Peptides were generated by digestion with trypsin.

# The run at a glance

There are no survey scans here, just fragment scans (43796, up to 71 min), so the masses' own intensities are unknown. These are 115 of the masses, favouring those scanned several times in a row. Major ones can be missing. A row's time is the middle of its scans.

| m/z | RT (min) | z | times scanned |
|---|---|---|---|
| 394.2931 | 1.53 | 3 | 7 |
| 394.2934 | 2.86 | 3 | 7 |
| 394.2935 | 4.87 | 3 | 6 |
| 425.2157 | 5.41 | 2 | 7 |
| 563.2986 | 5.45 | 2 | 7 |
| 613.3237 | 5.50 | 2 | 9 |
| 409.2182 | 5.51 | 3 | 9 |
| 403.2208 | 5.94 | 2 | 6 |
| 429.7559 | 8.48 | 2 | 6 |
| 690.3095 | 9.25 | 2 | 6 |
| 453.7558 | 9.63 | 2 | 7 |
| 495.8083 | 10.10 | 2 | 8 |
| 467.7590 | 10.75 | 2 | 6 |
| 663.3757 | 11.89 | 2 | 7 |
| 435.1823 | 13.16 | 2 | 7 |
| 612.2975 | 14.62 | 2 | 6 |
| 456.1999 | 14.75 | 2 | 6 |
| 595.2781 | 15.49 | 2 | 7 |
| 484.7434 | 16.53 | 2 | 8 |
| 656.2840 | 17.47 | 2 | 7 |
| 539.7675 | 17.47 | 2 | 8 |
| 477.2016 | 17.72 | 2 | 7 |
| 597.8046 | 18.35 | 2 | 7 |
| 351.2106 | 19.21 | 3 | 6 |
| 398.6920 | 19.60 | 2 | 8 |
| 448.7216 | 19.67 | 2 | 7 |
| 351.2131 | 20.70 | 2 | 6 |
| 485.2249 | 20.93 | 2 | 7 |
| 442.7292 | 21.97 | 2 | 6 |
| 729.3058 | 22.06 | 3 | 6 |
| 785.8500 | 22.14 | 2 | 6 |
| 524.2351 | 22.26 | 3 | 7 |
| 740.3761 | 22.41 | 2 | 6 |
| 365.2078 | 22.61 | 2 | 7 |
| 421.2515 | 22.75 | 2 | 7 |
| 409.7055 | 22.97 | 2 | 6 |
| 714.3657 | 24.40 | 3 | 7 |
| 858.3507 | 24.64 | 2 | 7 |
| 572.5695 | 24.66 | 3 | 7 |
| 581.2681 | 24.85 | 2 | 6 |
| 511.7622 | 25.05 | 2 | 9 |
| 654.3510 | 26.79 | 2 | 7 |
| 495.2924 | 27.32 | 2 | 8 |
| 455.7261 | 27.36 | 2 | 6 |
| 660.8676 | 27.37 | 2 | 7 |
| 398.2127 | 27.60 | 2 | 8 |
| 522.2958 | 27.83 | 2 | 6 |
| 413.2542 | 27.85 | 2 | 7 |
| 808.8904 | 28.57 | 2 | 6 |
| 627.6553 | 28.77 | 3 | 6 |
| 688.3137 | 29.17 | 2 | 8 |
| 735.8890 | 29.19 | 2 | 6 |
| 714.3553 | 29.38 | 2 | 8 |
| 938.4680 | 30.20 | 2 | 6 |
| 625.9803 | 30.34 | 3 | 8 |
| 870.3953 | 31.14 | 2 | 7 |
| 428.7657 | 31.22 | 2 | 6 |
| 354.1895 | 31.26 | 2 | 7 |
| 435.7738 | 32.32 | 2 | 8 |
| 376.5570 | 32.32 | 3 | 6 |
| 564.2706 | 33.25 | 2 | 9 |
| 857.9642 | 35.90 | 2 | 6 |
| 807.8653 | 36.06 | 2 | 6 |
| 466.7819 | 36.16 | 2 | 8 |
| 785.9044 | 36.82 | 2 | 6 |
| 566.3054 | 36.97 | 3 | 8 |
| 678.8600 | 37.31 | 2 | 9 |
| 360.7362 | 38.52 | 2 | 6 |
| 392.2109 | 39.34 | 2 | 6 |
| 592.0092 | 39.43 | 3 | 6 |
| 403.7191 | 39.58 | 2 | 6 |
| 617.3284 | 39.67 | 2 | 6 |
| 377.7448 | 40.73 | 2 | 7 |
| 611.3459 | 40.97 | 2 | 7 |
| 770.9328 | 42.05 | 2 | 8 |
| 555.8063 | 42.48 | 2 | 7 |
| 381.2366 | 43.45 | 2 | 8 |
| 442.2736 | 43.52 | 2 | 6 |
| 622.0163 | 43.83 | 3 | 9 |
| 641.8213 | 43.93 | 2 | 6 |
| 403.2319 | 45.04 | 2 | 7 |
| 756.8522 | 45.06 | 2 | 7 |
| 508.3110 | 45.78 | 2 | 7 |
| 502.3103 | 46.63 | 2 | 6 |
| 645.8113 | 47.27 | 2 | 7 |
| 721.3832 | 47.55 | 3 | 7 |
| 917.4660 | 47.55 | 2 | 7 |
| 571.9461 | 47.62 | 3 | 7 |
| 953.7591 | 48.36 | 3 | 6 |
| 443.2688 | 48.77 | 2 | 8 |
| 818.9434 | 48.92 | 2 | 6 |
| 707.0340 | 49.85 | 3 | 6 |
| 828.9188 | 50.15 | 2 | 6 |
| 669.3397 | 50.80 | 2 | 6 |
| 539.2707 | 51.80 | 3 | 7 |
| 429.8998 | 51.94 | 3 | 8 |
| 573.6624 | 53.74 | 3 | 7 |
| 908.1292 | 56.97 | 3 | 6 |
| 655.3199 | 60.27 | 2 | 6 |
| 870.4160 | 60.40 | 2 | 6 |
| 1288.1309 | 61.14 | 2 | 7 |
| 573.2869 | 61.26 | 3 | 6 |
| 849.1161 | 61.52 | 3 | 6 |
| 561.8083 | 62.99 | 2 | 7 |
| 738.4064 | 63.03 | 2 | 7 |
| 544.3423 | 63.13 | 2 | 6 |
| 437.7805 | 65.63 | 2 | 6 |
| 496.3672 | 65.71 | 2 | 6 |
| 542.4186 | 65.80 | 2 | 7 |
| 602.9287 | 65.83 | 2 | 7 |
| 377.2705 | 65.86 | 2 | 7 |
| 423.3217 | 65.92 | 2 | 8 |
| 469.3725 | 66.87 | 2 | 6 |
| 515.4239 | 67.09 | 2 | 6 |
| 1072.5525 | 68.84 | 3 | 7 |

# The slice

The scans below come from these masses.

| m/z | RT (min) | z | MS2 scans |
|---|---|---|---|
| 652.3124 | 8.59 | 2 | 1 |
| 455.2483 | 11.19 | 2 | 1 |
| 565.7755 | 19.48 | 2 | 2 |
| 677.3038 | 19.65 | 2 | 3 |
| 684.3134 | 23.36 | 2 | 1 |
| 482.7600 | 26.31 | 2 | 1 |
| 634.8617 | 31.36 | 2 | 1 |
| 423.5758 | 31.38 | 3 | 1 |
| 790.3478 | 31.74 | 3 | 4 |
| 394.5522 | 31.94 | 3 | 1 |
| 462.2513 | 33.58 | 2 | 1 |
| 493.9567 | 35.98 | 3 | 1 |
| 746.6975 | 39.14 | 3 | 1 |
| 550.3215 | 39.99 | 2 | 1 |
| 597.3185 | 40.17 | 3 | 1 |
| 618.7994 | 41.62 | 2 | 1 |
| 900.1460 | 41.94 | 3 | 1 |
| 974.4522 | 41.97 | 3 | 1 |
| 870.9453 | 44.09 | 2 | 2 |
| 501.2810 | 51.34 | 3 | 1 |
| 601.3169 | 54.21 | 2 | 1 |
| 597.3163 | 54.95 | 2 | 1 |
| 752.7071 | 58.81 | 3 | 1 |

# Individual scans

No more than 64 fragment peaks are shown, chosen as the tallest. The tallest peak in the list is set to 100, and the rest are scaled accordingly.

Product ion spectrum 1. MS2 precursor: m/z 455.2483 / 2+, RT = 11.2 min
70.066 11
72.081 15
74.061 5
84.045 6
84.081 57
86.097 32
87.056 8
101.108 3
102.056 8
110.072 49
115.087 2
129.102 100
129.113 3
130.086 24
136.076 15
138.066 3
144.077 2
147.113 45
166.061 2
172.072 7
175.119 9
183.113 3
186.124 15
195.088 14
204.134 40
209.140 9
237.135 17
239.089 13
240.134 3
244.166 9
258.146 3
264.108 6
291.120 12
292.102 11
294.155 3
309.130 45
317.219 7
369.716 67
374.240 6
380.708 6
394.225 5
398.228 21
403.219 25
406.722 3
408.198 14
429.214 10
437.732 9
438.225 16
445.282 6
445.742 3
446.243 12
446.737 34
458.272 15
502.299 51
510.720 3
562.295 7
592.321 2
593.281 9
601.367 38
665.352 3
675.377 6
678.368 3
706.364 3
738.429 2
Shortlist: {"NGHVGAGLGK": "confident, 99%"}
Peak identities: 72.081: imm. V, 84.081: imm. K-NH3, 86.097: imm. L/I, 87.056: a1, 101.108: imm. K, 110.072: imm. H, 129.102: y1-H2O, 130.086: y1-NH3, 144.077: a2, 147.113: y1, 172.072: b2, 186.124: y2-H2O, 195.088: int GH, 204.134: y2, 209.140: int HV-CO, 237.135: int HV, 291.120: b3-H2O, 292.102: b3-NH3, 294.155: int GHV, 309.130: b3, 317.219: y3, 369.716: y8++, 374.240: y4, 398.228: y9++, 408.198: b4, 445.282: y5, 446.243: p-H2O++, 446.737: p-NH3++, 502.299: y6, 593.281: b7, 601.367: y7, 678.368: a8, 706.364: b8, 738.429: y8

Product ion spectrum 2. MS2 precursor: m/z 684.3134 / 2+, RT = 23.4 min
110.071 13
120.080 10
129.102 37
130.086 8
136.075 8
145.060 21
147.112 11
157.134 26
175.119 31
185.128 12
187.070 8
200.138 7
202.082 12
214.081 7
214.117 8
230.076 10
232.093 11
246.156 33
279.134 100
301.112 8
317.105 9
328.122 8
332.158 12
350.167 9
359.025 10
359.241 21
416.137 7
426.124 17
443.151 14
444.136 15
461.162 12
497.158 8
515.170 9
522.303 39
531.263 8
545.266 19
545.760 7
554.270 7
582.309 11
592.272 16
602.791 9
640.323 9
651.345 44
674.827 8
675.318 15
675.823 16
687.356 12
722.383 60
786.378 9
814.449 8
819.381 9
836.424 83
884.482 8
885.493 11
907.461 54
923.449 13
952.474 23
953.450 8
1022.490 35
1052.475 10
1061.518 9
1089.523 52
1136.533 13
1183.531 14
Shortlist: no confident match

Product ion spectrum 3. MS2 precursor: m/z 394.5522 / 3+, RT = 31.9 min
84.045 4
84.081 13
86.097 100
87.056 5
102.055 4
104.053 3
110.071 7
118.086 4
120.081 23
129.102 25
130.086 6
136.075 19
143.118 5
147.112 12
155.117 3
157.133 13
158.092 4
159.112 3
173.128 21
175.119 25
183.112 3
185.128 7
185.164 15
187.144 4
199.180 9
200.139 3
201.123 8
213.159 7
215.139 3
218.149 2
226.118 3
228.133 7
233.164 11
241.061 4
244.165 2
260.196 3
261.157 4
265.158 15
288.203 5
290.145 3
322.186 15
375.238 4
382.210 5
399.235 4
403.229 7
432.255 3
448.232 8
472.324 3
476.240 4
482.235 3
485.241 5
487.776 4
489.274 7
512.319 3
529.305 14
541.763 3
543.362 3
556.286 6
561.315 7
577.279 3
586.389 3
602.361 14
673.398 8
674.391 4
Shortlist: {"TIKWYLDNK at M+1": "confident, 98%"}
Peak identities: 84.081: imm. K-NH3, 86.097: imm. L/I, 87.056: imm. N, 129.102: y1-H2O, 130.086: y1-NH3, 136.075: imm. Y, 147.112: y1, 187.144: a2, 215.139: b2, 261.157: y2, 265.158: b4++, 403.229: b6++, 489.274: y4, 529.305: b4

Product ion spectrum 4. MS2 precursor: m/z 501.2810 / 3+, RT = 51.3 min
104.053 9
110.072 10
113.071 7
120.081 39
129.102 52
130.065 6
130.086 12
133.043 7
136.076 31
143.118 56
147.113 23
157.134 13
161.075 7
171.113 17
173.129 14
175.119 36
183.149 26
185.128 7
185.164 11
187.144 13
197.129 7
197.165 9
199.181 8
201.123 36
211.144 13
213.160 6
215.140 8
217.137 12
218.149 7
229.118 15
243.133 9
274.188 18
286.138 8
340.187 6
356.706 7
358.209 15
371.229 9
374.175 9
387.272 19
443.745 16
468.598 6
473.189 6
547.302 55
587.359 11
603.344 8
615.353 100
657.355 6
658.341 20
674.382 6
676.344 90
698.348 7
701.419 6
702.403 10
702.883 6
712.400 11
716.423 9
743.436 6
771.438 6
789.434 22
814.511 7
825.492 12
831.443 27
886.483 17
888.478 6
Shortlist: {"KLEMLPIEC(cam)IVR at M+1": "fairly confident, 90%"}
Peak identities: 104.053: imm. M, 133.043: imm. C(cam), 175.119: y1, 183.149: int LP-CO, 185.164: int IV-CO, 211.144: int LP, 213.160: int IV, 215.140: int LE-CO, 243.133: int LE, 274.188: y2, 340.187: int PIE, 356.706: b6++, 371.229: b3, 374.175: int LEM, 387.272: y3, 443.745: y7++, 547.302: y4, 587.359: a5, 615.353: b5, 658.341: y5-H2O, 676.344: y5, 712.400: b6, 789.434: y6, 825.492: b7, 886.483: y7

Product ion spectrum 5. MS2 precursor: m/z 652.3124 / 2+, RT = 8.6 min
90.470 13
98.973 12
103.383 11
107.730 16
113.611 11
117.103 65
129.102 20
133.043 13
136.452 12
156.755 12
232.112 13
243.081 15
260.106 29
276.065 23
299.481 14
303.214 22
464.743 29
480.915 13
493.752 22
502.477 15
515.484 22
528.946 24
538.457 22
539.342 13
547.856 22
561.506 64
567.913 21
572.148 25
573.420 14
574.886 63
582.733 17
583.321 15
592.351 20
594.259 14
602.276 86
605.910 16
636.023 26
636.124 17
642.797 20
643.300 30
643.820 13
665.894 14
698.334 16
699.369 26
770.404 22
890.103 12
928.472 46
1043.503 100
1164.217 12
Shortlist: {"VC(cam)DGTAC(cam)HVRK at M+1": "fairly confident, 90%"}
Peak identities: 129.102: y1-H2O, 133.043: imm. C(cam), 232.112: a2, 260.106: b2, 303.214: y2, 464.743: y8++, 539.342: y4, 602.276: y10++, 642.797: p-H2O++, 643.300: p-NH3++, 699.369: y5, 770.404: y6, 928.472: y8, 1043.503: y9

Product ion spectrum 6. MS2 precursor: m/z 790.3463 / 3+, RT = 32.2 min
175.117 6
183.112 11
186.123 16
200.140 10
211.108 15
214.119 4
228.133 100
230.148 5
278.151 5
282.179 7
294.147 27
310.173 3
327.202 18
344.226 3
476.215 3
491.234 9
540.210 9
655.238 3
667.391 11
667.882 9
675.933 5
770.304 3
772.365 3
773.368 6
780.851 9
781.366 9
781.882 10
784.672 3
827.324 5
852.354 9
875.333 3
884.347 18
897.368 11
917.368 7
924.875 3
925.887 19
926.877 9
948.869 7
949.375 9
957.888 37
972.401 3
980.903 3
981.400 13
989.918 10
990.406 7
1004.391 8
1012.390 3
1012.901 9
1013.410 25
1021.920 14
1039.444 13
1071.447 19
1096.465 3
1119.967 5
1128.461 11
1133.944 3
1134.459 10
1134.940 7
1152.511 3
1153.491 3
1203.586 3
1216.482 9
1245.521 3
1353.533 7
Shortlist: {"INVQFNNGEHGFDNKDMDM(ox)K": "leaning, 65%", "INVQFNNGEHGFDNKDM(ox)DMK": "doubtful, 30%"}
Peak identities (top candidate): 200.140: a2, 211.108: b2-NH3, 228.133: b2, 230.148: y2-CH4SO, 294.147: y2, 310.173: b3-NH3, 327.202: b3, 476.215: y4-CH4SO, 540.210: y4, 655.238: y5, 770.304: y13++, 784.672: p-NH3+++, 827.324: y14++, 852.354: y15-CH4SO++, 875.333: y15-H2O++, 884.347: y15++, 897.368: y7, 925.887: y16-CH4SO++, 948.869: y16-H2O++, 949.375: y16-NH3++, 957.888: y16++, 972.401: b17-NH3++, 1012.390: y8, 1012.901: y17-H2O++, 1013.410: y17-NH3++, 1021.920: y17++, 1039.444: y18-CH4SO++, 1071.447: y18++, 1096.465: y19-CH4SO++, 1119.967: y19-NH3++, 1128.461: y19++, 1216.482: y10, 1353.533: y11

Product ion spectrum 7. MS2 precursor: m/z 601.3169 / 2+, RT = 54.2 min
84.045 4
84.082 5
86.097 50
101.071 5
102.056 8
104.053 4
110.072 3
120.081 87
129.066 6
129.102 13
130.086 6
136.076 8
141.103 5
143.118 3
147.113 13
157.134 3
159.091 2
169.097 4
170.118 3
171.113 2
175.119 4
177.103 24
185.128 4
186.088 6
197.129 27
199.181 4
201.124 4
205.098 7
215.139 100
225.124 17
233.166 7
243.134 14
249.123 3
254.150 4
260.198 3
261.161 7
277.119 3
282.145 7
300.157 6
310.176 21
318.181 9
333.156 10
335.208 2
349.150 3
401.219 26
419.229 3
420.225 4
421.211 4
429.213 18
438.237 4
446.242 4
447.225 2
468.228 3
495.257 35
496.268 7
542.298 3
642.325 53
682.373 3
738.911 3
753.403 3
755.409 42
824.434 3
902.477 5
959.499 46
Shortlist: {"EIGFLFGQYK": "confident, 99%"}
Peak identities: 84.045: imm. E-H2O, 84.082: imm. K-NH3, 86.097: imm. L/I, 101.071: imm. Q, 102.056: a1, 120.081: imm. F, 129.102: y1-H2O, 130.086: y1-NH3, 136.076: imm. Y, 143.118: int IG-CO, 147.113: y1, 171.113: int IG, 177.103: int GF-CO, 186.088: int GQ, 205.098: int GF, 215.139: a2, 225.124: b2-H2O, 233.166: int FL-CO, 243.134: b2, 261.161: int FL, 282.145: b3-H2O, 300.157: b3, 310.176: y2, 318.181: int IGF, 333.156: int FGQ, 349.150: int GQY, 419.229: a4, 420.225: y3-H2O, 421.211: y3-NH3, 429.213: b4-H2O, 438.237: y3, 446.242: int LFGQ, 447.225: b4, 495.257: y4, 542.298: b5-H2O, 642.325: y5, 755.409: y6, 902.477: y7, 959.499: y8

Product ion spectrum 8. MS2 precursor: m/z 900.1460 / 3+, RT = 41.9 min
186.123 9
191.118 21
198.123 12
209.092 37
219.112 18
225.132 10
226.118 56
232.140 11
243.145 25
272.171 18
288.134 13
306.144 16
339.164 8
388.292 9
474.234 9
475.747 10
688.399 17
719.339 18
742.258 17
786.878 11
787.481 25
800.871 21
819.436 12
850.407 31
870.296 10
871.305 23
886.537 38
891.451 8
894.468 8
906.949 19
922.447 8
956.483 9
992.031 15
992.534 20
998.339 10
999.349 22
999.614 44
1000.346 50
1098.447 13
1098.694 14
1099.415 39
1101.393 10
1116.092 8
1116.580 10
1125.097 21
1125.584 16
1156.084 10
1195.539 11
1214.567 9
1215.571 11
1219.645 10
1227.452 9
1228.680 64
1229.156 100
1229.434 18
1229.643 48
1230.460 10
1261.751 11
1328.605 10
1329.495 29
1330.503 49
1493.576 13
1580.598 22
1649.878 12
Shortlist: {"NKPQFTPHVDTGDYVIVVNADKIK": "confident, 99%"}
Peak identities: 225.132: b2-H2O, 226.118: b2-NH3, 243.145: b2, 388.292: y3, 474.234: int PQFT, 475.747: b8++, 688.399: y6, 719.339: b13++, 800.871: b14++, 819.436: y22+++, 850.407: b15++, 886.537: y8, 894.468: p-NH3+++, 906.949: b16++, 956.483: b17++, 992.031: y18++, 992.534: y18++ 13C, 999.614: y9, 1098.694: y10, 1116.092: y20++, 1219.645: y22-H2O++, 1261.751: y11, 1649.878: y15

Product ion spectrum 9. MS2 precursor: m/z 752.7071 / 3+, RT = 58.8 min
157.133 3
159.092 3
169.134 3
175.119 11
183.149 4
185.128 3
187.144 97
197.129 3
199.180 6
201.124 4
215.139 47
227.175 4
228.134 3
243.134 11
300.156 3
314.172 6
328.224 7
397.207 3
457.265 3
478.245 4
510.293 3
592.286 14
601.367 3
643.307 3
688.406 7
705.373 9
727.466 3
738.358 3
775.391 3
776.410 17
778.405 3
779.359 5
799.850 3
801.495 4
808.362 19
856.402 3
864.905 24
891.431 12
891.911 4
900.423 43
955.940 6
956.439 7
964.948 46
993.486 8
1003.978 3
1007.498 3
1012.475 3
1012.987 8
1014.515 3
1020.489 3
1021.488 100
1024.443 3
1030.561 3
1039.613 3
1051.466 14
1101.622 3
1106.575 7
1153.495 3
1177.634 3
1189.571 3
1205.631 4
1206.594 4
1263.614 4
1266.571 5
Shortlist: {"TILEALNTDLVC(cam)DAINTAMR with a sodium ion in place of a proton (+21.982 Da); the site is not settled": "fairly confident, 90%"}
Peak identities: 157.133: int AL-CO, 175.119: y1, 185.128: int AL, 187.144: a2, 197.129: b2-H2O, 199.180: int IL-CO, 215.139: b2, 227.175: int IL, 228.134: int LN, 243.134: int LE, 300.156: int DAI, 314.172: int LEA, 328.224: b3, 457.265: b4, 478.245: y4, 510.293: b5-H2O, 592.286: y5, 705.373: y6, 776.410: y7, 799.850: y14-NH3++, 808.362: y14++, 856.402: y15-NH3++, 864.905: y15++, 891.431: y8, 891.911: y16-NH3++, 900.423: y16++, 955.940: y17-H2O++, 956.439: y17-NH3++, 964.948: y17++, 993.486: b9, 1012.475: y18-H2O++, 1021.488: y18++, 1051.466: y9, 1106.575: b10, 1205.631: b11, 1263.614: y11

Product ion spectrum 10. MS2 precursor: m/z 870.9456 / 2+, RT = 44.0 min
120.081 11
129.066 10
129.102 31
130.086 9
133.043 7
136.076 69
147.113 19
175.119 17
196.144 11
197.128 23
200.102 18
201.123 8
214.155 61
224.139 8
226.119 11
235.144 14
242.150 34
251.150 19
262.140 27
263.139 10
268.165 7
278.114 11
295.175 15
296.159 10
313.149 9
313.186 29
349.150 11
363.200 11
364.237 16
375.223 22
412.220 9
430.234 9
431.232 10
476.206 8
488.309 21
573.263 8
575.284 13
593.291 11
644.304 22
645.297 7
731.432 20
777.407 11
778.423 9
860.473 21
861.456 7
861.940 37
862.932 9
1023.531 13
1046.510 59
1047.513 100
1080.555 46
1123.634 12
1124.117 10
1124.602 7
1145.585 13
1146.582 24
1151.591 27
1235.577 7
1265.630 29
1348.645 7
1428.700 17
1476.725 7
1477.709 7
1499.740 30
Shortlist: {"QIAYNAGYEGSVIIDK": "confident, 99%"}
Peak identities: 129.066: int AG, 129.102: y1-H2O, 130.086: y1-NH3, 136.076: imm. Y, 147.113: y1, 214.155: a2, 224.139: b2-H2O, 242.150: b2, 262.140: y2, 278.114: int YN, 295.175: b3-H2O, 296.159: b3-NH3, 313.186: b3, 349.150: int AYN, 375.223: y3, 488.309: y4, 573.263: b5-NH3, 644.304: b6-NH3, 731.432: y7, 860.473: y8, 861.940: p-H2O++, 1023.531: y9, 1080.555: y10, 1151.591: y11, 1235.577: b12-H2O, 1265.630: y12, 1348.645: b13-H2O, 1428.700: y13, 1499.740: y14

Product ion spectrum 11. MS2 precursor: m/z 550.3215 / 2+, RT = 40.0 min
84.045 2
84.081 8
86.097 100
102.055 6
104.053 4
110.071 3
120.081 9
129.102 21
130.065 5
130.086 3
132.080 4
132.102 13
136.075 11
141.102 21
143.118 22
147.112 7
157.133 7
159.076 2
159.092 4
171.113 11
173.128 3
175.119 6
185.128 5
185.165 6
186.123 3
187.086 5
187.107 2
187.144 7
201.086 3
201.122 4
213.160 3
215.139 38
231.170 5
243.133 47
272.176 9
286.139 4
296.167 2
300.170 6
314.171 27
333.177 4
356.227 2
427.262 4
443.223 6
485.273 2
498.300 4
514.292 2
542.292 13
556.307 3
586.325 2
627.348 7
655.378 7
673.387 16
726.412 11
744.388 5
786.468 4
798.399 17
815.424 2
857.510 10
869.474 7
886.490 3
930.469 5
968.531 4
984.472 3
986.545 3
Shortlist: {"IEALGGKAEVI": "confident, 99%"}
Peak identities: 84.045: imm. E-H2O, 84.081: imm. K-NH3, 86.097: imm. L/I, 102.055: imm. E, 132.102: y1, 143.118: int LG-CO, 157.133: int AL-CO, 171.113: int LG, 185.128: int AL, 186.123: int GK, 201.086: int EA, 213.160: y2-H2O, 215.139: a2, 231.170: y2, 243.133: b2, 300.170: y6-NH3++, 314.171: b3, 356.227: int LGGK, 485.273: y10-NH3++, 655.378: y7-H2O, 673.387: y7, 786.468: y8, 857.510: y9, 869.474: b9, 968.531: b10, 986.545: y10

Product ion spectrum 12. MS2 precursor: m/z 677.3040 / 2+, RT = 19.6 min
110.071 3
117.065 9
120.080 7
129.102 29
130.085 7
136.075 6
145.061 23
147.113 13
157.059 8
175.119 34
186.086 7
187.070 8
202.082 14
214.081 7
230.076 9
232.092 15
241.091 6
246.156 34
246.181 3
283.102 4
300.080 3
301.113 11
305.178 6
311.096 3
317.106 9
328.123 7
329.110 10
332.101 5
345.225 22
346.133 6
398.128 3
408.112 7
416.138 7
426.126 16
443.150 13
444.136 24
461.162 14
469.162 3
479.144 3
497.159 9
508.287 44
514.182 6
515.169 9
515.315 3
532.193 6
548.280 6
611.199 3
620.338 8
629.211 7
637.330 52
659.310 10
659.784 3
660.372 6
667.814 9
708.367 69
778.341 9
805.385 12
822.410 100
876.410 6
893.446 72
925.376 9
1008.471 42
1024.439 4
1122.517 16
Shortlist: {"SGSNDANAEYVAR": "confident, 99%"}
Peak identities: 117.065: a2, 136.075: imm. Y, 145.061: b2, 175.119: y1, 186.086: int AN, 187.070: int DA, 202.082: int SN, 214.081: b3-H2O, 230.076: int ND, 232.092: b3, 246.156: y2, 301.113: int NDA, 317.106: int SND, 328.123: b4-H2O, 329.110: b4-NH3, 345.225: y3, 346.133: b4, 443.150: b5-H2O, 444.136: b5-NH3, 461.162: b5, 508.287: y4, 515.169: b6-NH3, 629.211: b7-NH3, 637.330: y5, 708.367: y6, 805.385: y7-NH3, 822.410: y7, 893.446: y8, 1008.471: y9, 1122.517: y10

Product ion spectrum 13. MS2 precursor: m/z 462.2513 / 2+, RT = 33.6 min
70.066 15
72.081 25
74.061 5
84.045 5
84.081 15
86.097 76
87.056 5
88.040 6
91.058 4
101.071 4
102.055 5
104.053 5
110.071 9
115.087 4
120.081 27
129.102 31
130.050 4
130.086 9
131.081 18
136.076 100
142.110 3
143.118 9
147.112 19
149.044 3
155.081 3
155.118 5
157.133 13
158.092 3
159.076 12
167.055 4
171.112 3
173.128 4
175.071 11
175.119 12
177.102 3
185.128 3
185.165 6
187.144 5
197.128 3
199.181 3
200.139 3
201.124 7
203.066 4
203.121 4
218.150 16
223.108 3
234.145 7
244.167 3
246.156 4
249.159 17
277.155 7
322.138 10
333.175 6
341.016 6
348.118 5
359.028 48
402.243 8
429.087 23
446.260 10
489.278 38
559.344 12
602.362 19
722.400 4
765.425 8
Shortlist: {"SAYLSGLGR": "confident, 99%"}
Peak identities: 86.097: imm. L/I, 131.081: a2, 136.076: imm. Y, 158.092: y1-NH3, 159.076: b2, 175.119: y1, 322.138: b3, 402.243: y4, 489.278: y5, 602.362: y6, 765.425: y7

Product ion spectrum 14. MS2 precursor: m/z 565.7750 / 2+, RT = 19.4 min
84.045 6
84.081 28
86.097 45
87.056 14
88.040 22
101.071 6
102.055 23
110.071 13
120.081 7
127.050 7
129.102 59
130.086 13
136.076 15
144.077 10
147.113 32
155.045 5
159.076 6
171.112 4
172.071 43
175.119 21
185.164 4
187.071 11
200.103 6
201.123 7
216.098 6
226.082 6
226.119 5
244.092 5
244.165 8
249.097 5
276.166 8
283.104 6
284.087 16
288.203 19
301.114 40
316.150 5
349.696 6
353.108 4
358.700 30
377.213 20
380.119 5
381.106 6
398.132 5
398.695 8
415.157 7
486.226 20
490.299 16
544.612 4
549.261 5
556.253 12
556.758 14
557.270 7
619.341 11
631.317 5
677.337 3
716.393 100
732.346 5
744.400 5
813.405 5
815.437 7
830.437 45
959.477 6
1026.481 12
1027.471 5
Shortlist: {"NGENPELTTR": "confident, 99%"}
Peak identities: 84.045: imm. E-H2O, 86.097: imm. L/I, 87.056: a1, 102.055: imm. E, 144.077: a2, 155.045: b2-NH3, 159.076: int GE-CO, 172.071: b2, 175.119: y1, 187.071: int GE, 216.098: int EN-CO, 226.082: int EN-H2O, 244.092: int EN, 276.166: y2, 283.104: b3-H2O, 284.087: b3-NH3, 301.114: b3, 349.696: y6-H2O++, 358.700: y6++, 377.213: y3, 398.132: b4-NH3, 415.157: b4, 490.299: y4, 619.341: y5, 716.393: y6, 813.405: y7-NH3, 830.437: y7, 959.477: y8

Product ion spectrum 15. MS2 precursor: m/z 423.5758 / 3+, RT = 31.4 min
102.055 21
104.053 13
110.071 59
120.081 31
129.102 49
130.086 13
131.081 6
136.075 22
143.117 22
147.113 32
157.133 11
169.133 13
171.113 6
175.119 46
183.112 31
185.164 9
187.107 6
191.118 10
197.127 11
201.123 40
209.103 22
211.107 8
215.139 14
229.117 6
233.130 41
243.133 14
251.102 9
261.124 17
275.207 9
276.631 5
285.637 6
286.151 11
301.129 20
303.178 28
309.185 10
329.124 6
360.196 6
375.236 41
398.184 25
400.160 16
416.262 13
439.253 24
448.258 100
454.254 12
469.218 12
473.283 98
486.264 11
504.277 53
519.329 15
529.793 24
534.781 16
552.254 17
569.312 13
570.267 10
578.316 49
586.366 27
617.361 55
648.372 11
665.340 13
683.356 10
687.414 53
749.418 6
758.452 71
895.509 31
Shortlist: {"LPYHATLGIQR": "confident, 99%"}
Peak identities: 110.071: imm. H, 136.075: imm. Y, 143.117: int LG-CO, 171.113: int LG, 175.119: y1, 197.127: int TL-H2O, 209.103: int HA, 215.139: int TL, 233.130: int PY-CO, 261.124: int PY, 286.151: y2-NH3, 301.129: int YH, 303.178: y2, 398.184: int PYH, 416.262: y3, 439.253: y8-H2O++, 448.258: y8++, 469.218: int PYHA, 473.283: y4, 529.793: y9++, 569.312: y10-H2O++, 570.267: int PYHAT, 578.316: y10++, 586.366: y5, 665.340: b6-H2O, 683.356: b6, 687.414: y6, 758.452: y7, 895.509: y8

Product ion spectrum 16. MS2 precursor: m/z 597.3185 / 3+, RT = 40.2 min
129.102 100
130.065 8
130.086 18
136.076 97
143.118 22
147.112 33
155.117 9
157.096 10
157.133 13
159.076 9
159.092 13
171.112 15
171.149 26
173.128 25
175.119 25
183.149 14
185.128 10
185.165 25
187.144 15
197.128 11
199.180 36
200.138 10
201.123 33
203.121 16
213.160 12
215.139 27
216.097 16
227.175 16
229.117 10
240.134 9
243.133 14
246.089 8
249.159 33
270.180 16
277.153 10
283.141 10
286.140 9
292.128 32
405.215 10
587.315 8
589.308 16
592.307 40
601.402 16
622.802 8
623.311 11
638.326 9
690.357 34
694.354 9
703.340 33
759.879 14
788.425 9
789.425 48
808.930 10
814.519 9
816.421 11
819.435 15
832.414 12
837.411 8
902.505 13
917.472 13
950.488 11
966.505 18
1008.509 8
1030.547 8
Shortlist: {"GVLIC(cam)NTLEEAKEGVR at M+2": "fairly confident, 90%"}
Peak identities: 129.102: a2, 157.096: b2, 175.119: y1, 270.180: b3, 703.340: y12++, 759.879: y13++, 788.425: y7, 789.425: y7 13C, 816.421: y14++, 917.472: y8, 1030.547: y9

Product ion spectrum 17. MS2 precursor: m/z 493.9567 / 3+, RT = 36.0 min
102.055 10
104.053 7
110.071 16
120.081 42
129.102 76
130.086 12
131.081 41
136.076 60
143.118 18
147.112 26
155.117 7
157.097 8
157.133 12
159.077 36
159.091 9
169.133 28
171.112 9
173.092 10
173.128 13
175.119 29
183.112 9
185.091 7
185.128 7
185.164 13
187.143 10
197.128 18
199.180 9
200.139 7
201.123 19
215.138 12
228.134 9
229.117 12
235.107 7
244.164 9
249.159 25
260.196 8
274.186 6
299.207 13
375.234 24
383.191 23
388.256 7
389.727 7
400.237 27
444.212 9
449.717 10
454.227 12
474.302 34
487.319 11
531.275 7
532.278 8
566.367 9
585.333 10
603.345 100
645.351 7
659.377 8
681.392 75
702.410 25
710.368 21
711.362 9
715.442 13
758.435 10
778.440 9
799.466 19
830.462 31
Shortlist: {"KVAPLGDPVEVTVR": "confident, 99%"}
Peak identities: 102.055: imm. E, 175.119: y1, 274.186: y2, 299.207: b3, 375.234: y3, 383.191: int PLGD, 389.727: b8++, 400.237: y7++, 474.302: y4, 566.367: b6, 585.333: y5-H2O, 603.345: y5, 681.392: b7, 702.410: y6, 778.440: b8, 799.466: y7

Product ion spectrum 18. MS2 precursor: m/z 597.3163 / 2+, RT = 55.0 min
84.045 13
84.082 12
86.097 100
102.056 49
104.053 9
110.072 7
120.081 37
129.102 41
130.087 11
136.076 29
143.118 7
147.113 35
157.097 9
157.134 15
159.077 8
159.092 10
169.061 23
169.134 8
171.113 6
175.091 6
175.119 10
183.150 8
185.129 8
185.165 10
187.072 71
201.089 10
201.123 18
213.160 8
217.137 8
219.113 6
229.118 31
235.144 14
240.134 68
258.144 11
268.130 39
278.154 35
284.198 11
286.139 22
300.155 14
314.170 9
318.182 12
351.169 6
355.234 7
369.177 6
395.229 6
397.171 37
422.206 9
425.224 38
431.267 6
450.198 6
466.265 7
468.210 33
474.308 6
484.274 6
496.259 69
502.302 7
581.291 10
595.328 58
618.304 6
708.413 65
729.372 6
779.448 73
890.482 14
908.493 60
Shortlist: {"EGVEALVAFMK": "confident, 99%"}
Peak identities: 84.045: imm. E-H2O, 84.082: imm. K-NH3, 86.097: imm. L/I, 102.056: a1, 104.053: imm. M, 120.081: imm. F, 129.102: y1-H2O, 130.087: y1-NH3, 143.118: int VA-CO, 147.113: y1, 157.097: int GV, 157.134: int AL-CO, 159.077: a2, 169.061: b2-H2O, 171.113: int VA, 185.129: int AL, 185.165: int LV-CO, 187.072: b2, 201.089: int EA, 201.123: int VE-CO, 213.160: int LV, 219.113: int AF, 229.118: int VE, 258.144: a3, 268.130: b3-H2O, 278.154: y2, 284.198: int ALV, 286.139: b3, 300.155: int VEA, 314.170: int EAL, 318.182: int VAF, 355.234: int ALVA, 397.171: b4-H2O, 425.224: y3, 431.267: int LVAF, 468.210: b5-H2O, 496.259: y4, 581.291: b6-H2O, 595.328: y5, 708.413: y6, 779.448: y7, 890.482: y8-H2O, 908.493: y8

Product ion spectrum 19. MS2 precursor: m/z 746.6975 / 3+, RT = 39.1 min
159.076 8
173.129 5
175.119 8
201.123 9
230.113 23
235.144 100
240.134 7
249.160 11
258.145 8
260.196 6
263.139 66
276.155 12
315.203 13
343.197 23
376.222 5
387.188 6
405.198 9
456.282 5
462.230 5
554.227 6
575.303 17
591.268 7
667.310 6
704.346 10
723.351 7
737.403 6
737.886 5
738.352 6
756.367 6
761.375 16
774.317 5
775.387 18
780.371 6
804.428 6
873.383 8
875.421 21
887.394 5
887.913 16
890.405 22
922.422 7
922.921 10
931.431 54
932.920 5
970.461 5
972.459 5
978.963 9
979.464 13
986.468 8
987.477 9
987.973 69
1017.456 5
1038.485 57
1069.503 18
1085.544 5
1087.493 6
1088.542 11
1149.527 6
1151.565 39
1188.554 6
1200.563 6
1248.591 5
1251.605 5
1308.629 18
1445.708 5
Shortlist: {"VYISSQNHGYVVDAEGLEEK at M+1": "confident, 99%"}
Peak identities: 173.129: int IS-CO, 201.123: int IS, 235.144: a2, 258.145: y2-H2O, 263.139: b2, 276.155: y2, 376.222: b3, 387.188: y3-H2O, 405.198: y3, 575.303: y5, 704.346: y6, 723.351: y13++, 775.387: y7, 780.371: y14++, 873.383: y8-NH3, 887.913: y16++, 890.405: y8, 922.422: y17-H2O++, 922.921: y17-NH3++, 931.431: y17++, 972.459: y9-NH3, 978.963: y18-H2O++, 979.464: y18-NH3++, 986.468: b9, 987.477: b9 13C, 987.973: y18++, 1069.503: y19++, 1088.542: y10, 1149.527: b10, 1248.591: b11, 1251.605: y11, 1308.629: y12

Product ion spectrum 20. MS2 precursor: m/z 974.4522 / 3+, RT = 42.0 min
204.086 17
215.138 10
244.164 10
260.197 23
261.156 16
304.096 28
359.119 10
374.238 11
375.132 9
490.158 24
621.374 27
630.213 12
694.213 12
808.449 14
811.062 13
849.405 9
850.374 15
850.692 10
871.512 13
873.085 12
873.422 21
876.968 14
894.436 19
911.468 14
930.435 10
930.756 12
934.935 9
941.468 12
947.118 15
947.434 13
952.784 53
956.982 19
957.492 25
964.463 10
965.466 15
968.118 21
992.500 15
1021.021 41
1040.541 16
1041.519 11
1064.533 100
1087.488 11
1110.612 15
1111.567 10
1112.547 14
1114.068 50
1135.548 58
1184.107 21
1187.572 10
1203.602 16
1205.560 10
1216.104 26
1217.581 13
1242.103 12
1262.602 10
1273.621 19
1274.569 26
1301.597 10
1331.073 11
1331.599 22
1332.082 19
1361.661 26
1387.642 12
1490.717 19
Shortlist: {"MGDADGM(ox)VSGAC(cam)HSTADTLRPC(cam)LQILK at M+1": "confident, 99%"}
Peak identities: 215.138: int TL, 260.197: y2, 304.096: b3, 359.119: int GDAD, 375.132: b4, 490.158: b5, 621.374: y10++, 630.213: b7-CH4SO, 694.213: b7, 808.449: y14++, 871.512: y7, 873.085: y24+++, 873.422: y24+++ 13C, 876.968: y15++, 930.435: y26+++, 952.784: p-CH4SO+++, 956.982: y16++, 957.492: y16++ 13C, 968.118: p-H2O+++, 992.500: y17++, 1021.021: y18++, 1064.533: y19++, 1114.068: y20++, 1187.572: y21++, 1216.104: y22++, 1273.621: y23++, 1331.073: b25++, 1387.642: b26++

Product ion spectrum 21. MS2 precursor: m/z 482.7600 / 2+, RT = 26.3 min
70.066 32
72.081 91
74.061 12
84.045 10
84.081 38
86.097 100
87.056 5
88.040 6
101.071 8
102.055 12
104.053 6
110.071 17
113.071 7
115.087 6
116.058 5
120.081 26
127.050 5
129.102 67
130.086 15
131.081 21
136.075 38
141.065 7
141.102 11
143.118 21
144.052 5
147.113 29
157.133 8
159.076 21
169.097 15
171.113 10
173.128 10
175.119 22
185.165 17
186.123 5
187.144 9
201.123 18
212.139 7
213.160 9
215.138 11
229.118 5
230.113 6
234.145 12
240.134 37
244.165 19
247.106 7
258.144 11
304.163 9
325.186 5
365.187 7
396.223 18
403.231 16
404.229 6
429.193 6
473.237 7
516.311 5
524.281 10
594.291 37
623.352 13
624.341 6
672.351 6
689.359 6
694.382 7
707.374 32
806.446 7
Shortlist: {"GTVLTQMSK": "fairly confident, 90%"}
Peak identities: 72.081: imm. V, 74.061: imm. T, 84.045: imm. Q-NH3, 84.081: imm. K-NH3, 86.097: imm. L/I, 101.071: imm. Q, 104.053: imm. M, 129.102: y1-H2O, 130.086: y1-NH3, 131.081: a2, 141.065: b2-H2O, 147.113: y1, 159.076: b2, 173.128: int TV-CO, 185.165: int VL-CO, 187.144: int LT-CO, 201.123: int TV, 213.160: int VL, 215.138: int LT, 230.113: int TQ, 234.145: y2, 240.134: b3-H2O, 258.144: b3, 365.187: y3, 594.291: y5, 689.359: y6-H2O, 707.374: y6, 806.446: y7

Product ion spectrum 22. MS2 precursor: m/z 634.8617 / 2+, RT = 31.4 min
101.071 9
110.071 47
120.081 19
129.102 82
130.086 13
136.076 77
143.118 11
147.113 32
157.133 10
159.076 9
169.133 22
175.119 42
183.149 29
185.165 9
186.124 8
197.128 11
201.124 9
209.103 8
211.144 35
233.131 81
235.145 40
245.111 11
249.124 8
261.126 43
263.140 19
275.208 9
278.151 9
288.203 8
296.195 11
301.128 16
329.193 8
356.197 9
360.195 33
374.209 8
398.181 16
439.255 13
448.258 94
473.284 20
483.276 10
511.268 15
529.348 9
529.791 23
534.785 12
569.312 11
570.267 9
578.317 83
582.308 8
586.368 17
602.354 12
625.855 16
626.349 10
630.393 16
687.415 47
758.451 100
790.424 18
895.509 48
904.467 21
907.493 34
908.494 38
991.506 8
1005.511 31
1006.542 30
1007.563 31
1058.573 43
The same neutral mass as scan 15, at another charge and at about the same time. The peaks in common include scan 15's y4, y5, y6, y7, y8, y8++, y9++ and y10++.
Shortlist: {"LPYHATLGIQR": "confident, 99%"}
Peak identities: 101.071: imm. Q, 110.071: imm. H, 136.076: imm. Y, 175.119: y1, 183.149: a2, 209.103: int HA, 211.144: b2, 301.128: int YH, 356.197: b3-H2O, 374.209: b3, 398.181: int PYH, 439.255: y8-H2O++, 448.258: y8++, 473.284: y4, 511.268: b4, 529.791: y9++, 569.312: y10-H2O++, 570.267: int PYHAT, 578.317: y10++, 582.308: b5, 586.368: y5, 625.855: p-H2O++, 626.349: p-NH3++, 687.415: y6, 758.451: y7, 895.509: y8, 1058.573: y9

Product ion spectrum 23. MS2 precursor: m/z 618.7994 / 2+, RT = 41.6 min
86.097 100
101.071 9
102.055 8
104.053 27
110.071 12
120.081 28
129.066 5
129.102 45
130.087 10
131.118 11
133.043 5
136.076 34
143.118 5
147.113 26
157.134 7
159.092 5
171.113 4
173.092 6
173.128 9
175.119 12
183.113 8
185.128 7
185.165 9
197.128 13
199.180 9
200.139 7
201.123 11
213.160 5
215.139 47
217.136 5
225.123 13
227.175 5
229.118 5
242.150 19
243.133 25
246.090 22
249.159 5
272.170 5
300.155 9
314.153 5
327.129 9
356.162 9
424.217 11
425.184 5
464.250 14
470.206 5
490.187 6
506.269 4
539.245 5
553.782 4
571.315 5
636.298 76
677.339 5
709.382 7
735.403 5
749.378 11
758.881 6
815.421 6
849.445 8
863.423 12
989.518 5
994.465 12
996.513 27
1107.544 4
Shortlist: {"ELMNIPDNYK": "confident, 99%"}
Peak identities: 86.097: imm. L/I, 102.055: a1, 104.053: imm. M, 129.102: y1-H2O, 130.087: y1-NH3, 136.076: imm. Y, 147.113: y1, 215.139: a2, 225.123: b2-H2O, 243.133: b2, 246.090: int MN, 327.129: int PDN, 356.162: b3-H2O, 424.217: y3, 470.206: b4-H2O, 539.245: y4, 636.298: y5, 749.378: y6, 863.423: y7, 994.465: y8, 1107.544: y9
Apparently also in the isolation window: IQFNSAIGPYK [z=2] - 242.150: b2, 464.250: y4, 735.403: y7, 849.445: y8, 996.513: y9

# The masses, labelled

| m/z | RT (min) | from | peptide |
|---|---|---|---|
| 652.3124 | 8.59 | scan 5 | VC(cam)DGTAC(cam)HVRK at M+1 |
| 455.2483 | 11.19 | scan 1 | NGHVGAGLGK |
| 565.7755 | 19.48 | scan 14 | NGENPELTTR |
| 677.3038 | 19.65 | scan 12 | SGSNDANAEYVAR |
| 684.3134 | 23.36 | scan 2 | unassigned |
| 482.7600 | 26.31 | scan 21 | GTVLTQMSK |
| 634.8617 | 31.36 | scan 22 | LPYHATLGIQR |
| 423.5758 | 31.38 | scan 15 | LPYHATLGIQR |
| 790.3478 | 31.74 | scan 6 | INVQFNNGEHGFDNKDMDM(ox)K (site uncertain) |
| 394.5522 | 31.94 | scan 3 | TIKWYLDNK at M+1 |
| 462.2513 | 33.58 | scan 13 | SAYLSGLGR |
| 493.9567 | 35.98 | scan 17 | KVAPLGDPVEVTVR |
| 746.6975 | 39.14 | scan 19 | VYISSQNHGYVVDAEGLEEK at M+1 |
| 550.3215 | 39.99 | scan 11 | IEALGGKAEVI |
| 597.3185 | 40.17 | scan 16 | GVLIC(cam)NTLEEAKEGVR at M+2 |
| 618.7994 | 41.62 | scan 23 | ELMNIPDNYK |
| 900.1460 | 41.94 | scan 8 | NKPQFTPHVDTGDYVIVVNADKIK |
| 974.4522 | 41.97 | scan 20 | MGDADGM(ox)VSGAC(cam)HSTADTLRPC(cam)LQILK at M+1 |
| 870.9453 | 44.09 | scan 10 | QIAYNAGYEGSVIIDK |
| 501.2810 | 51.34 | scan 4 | KLEMLPIEC(cam)IVR at M+1 |
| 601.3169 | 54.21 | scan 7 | EIGFLFGQYK |
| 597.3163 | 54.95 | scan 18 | EGVEALVAFMK |
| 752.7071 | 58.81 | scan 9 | TILEALNTDLVC(cam)DAINTAMR with a sodium ion in place of a proton (+21.982 Da); the site is not settled |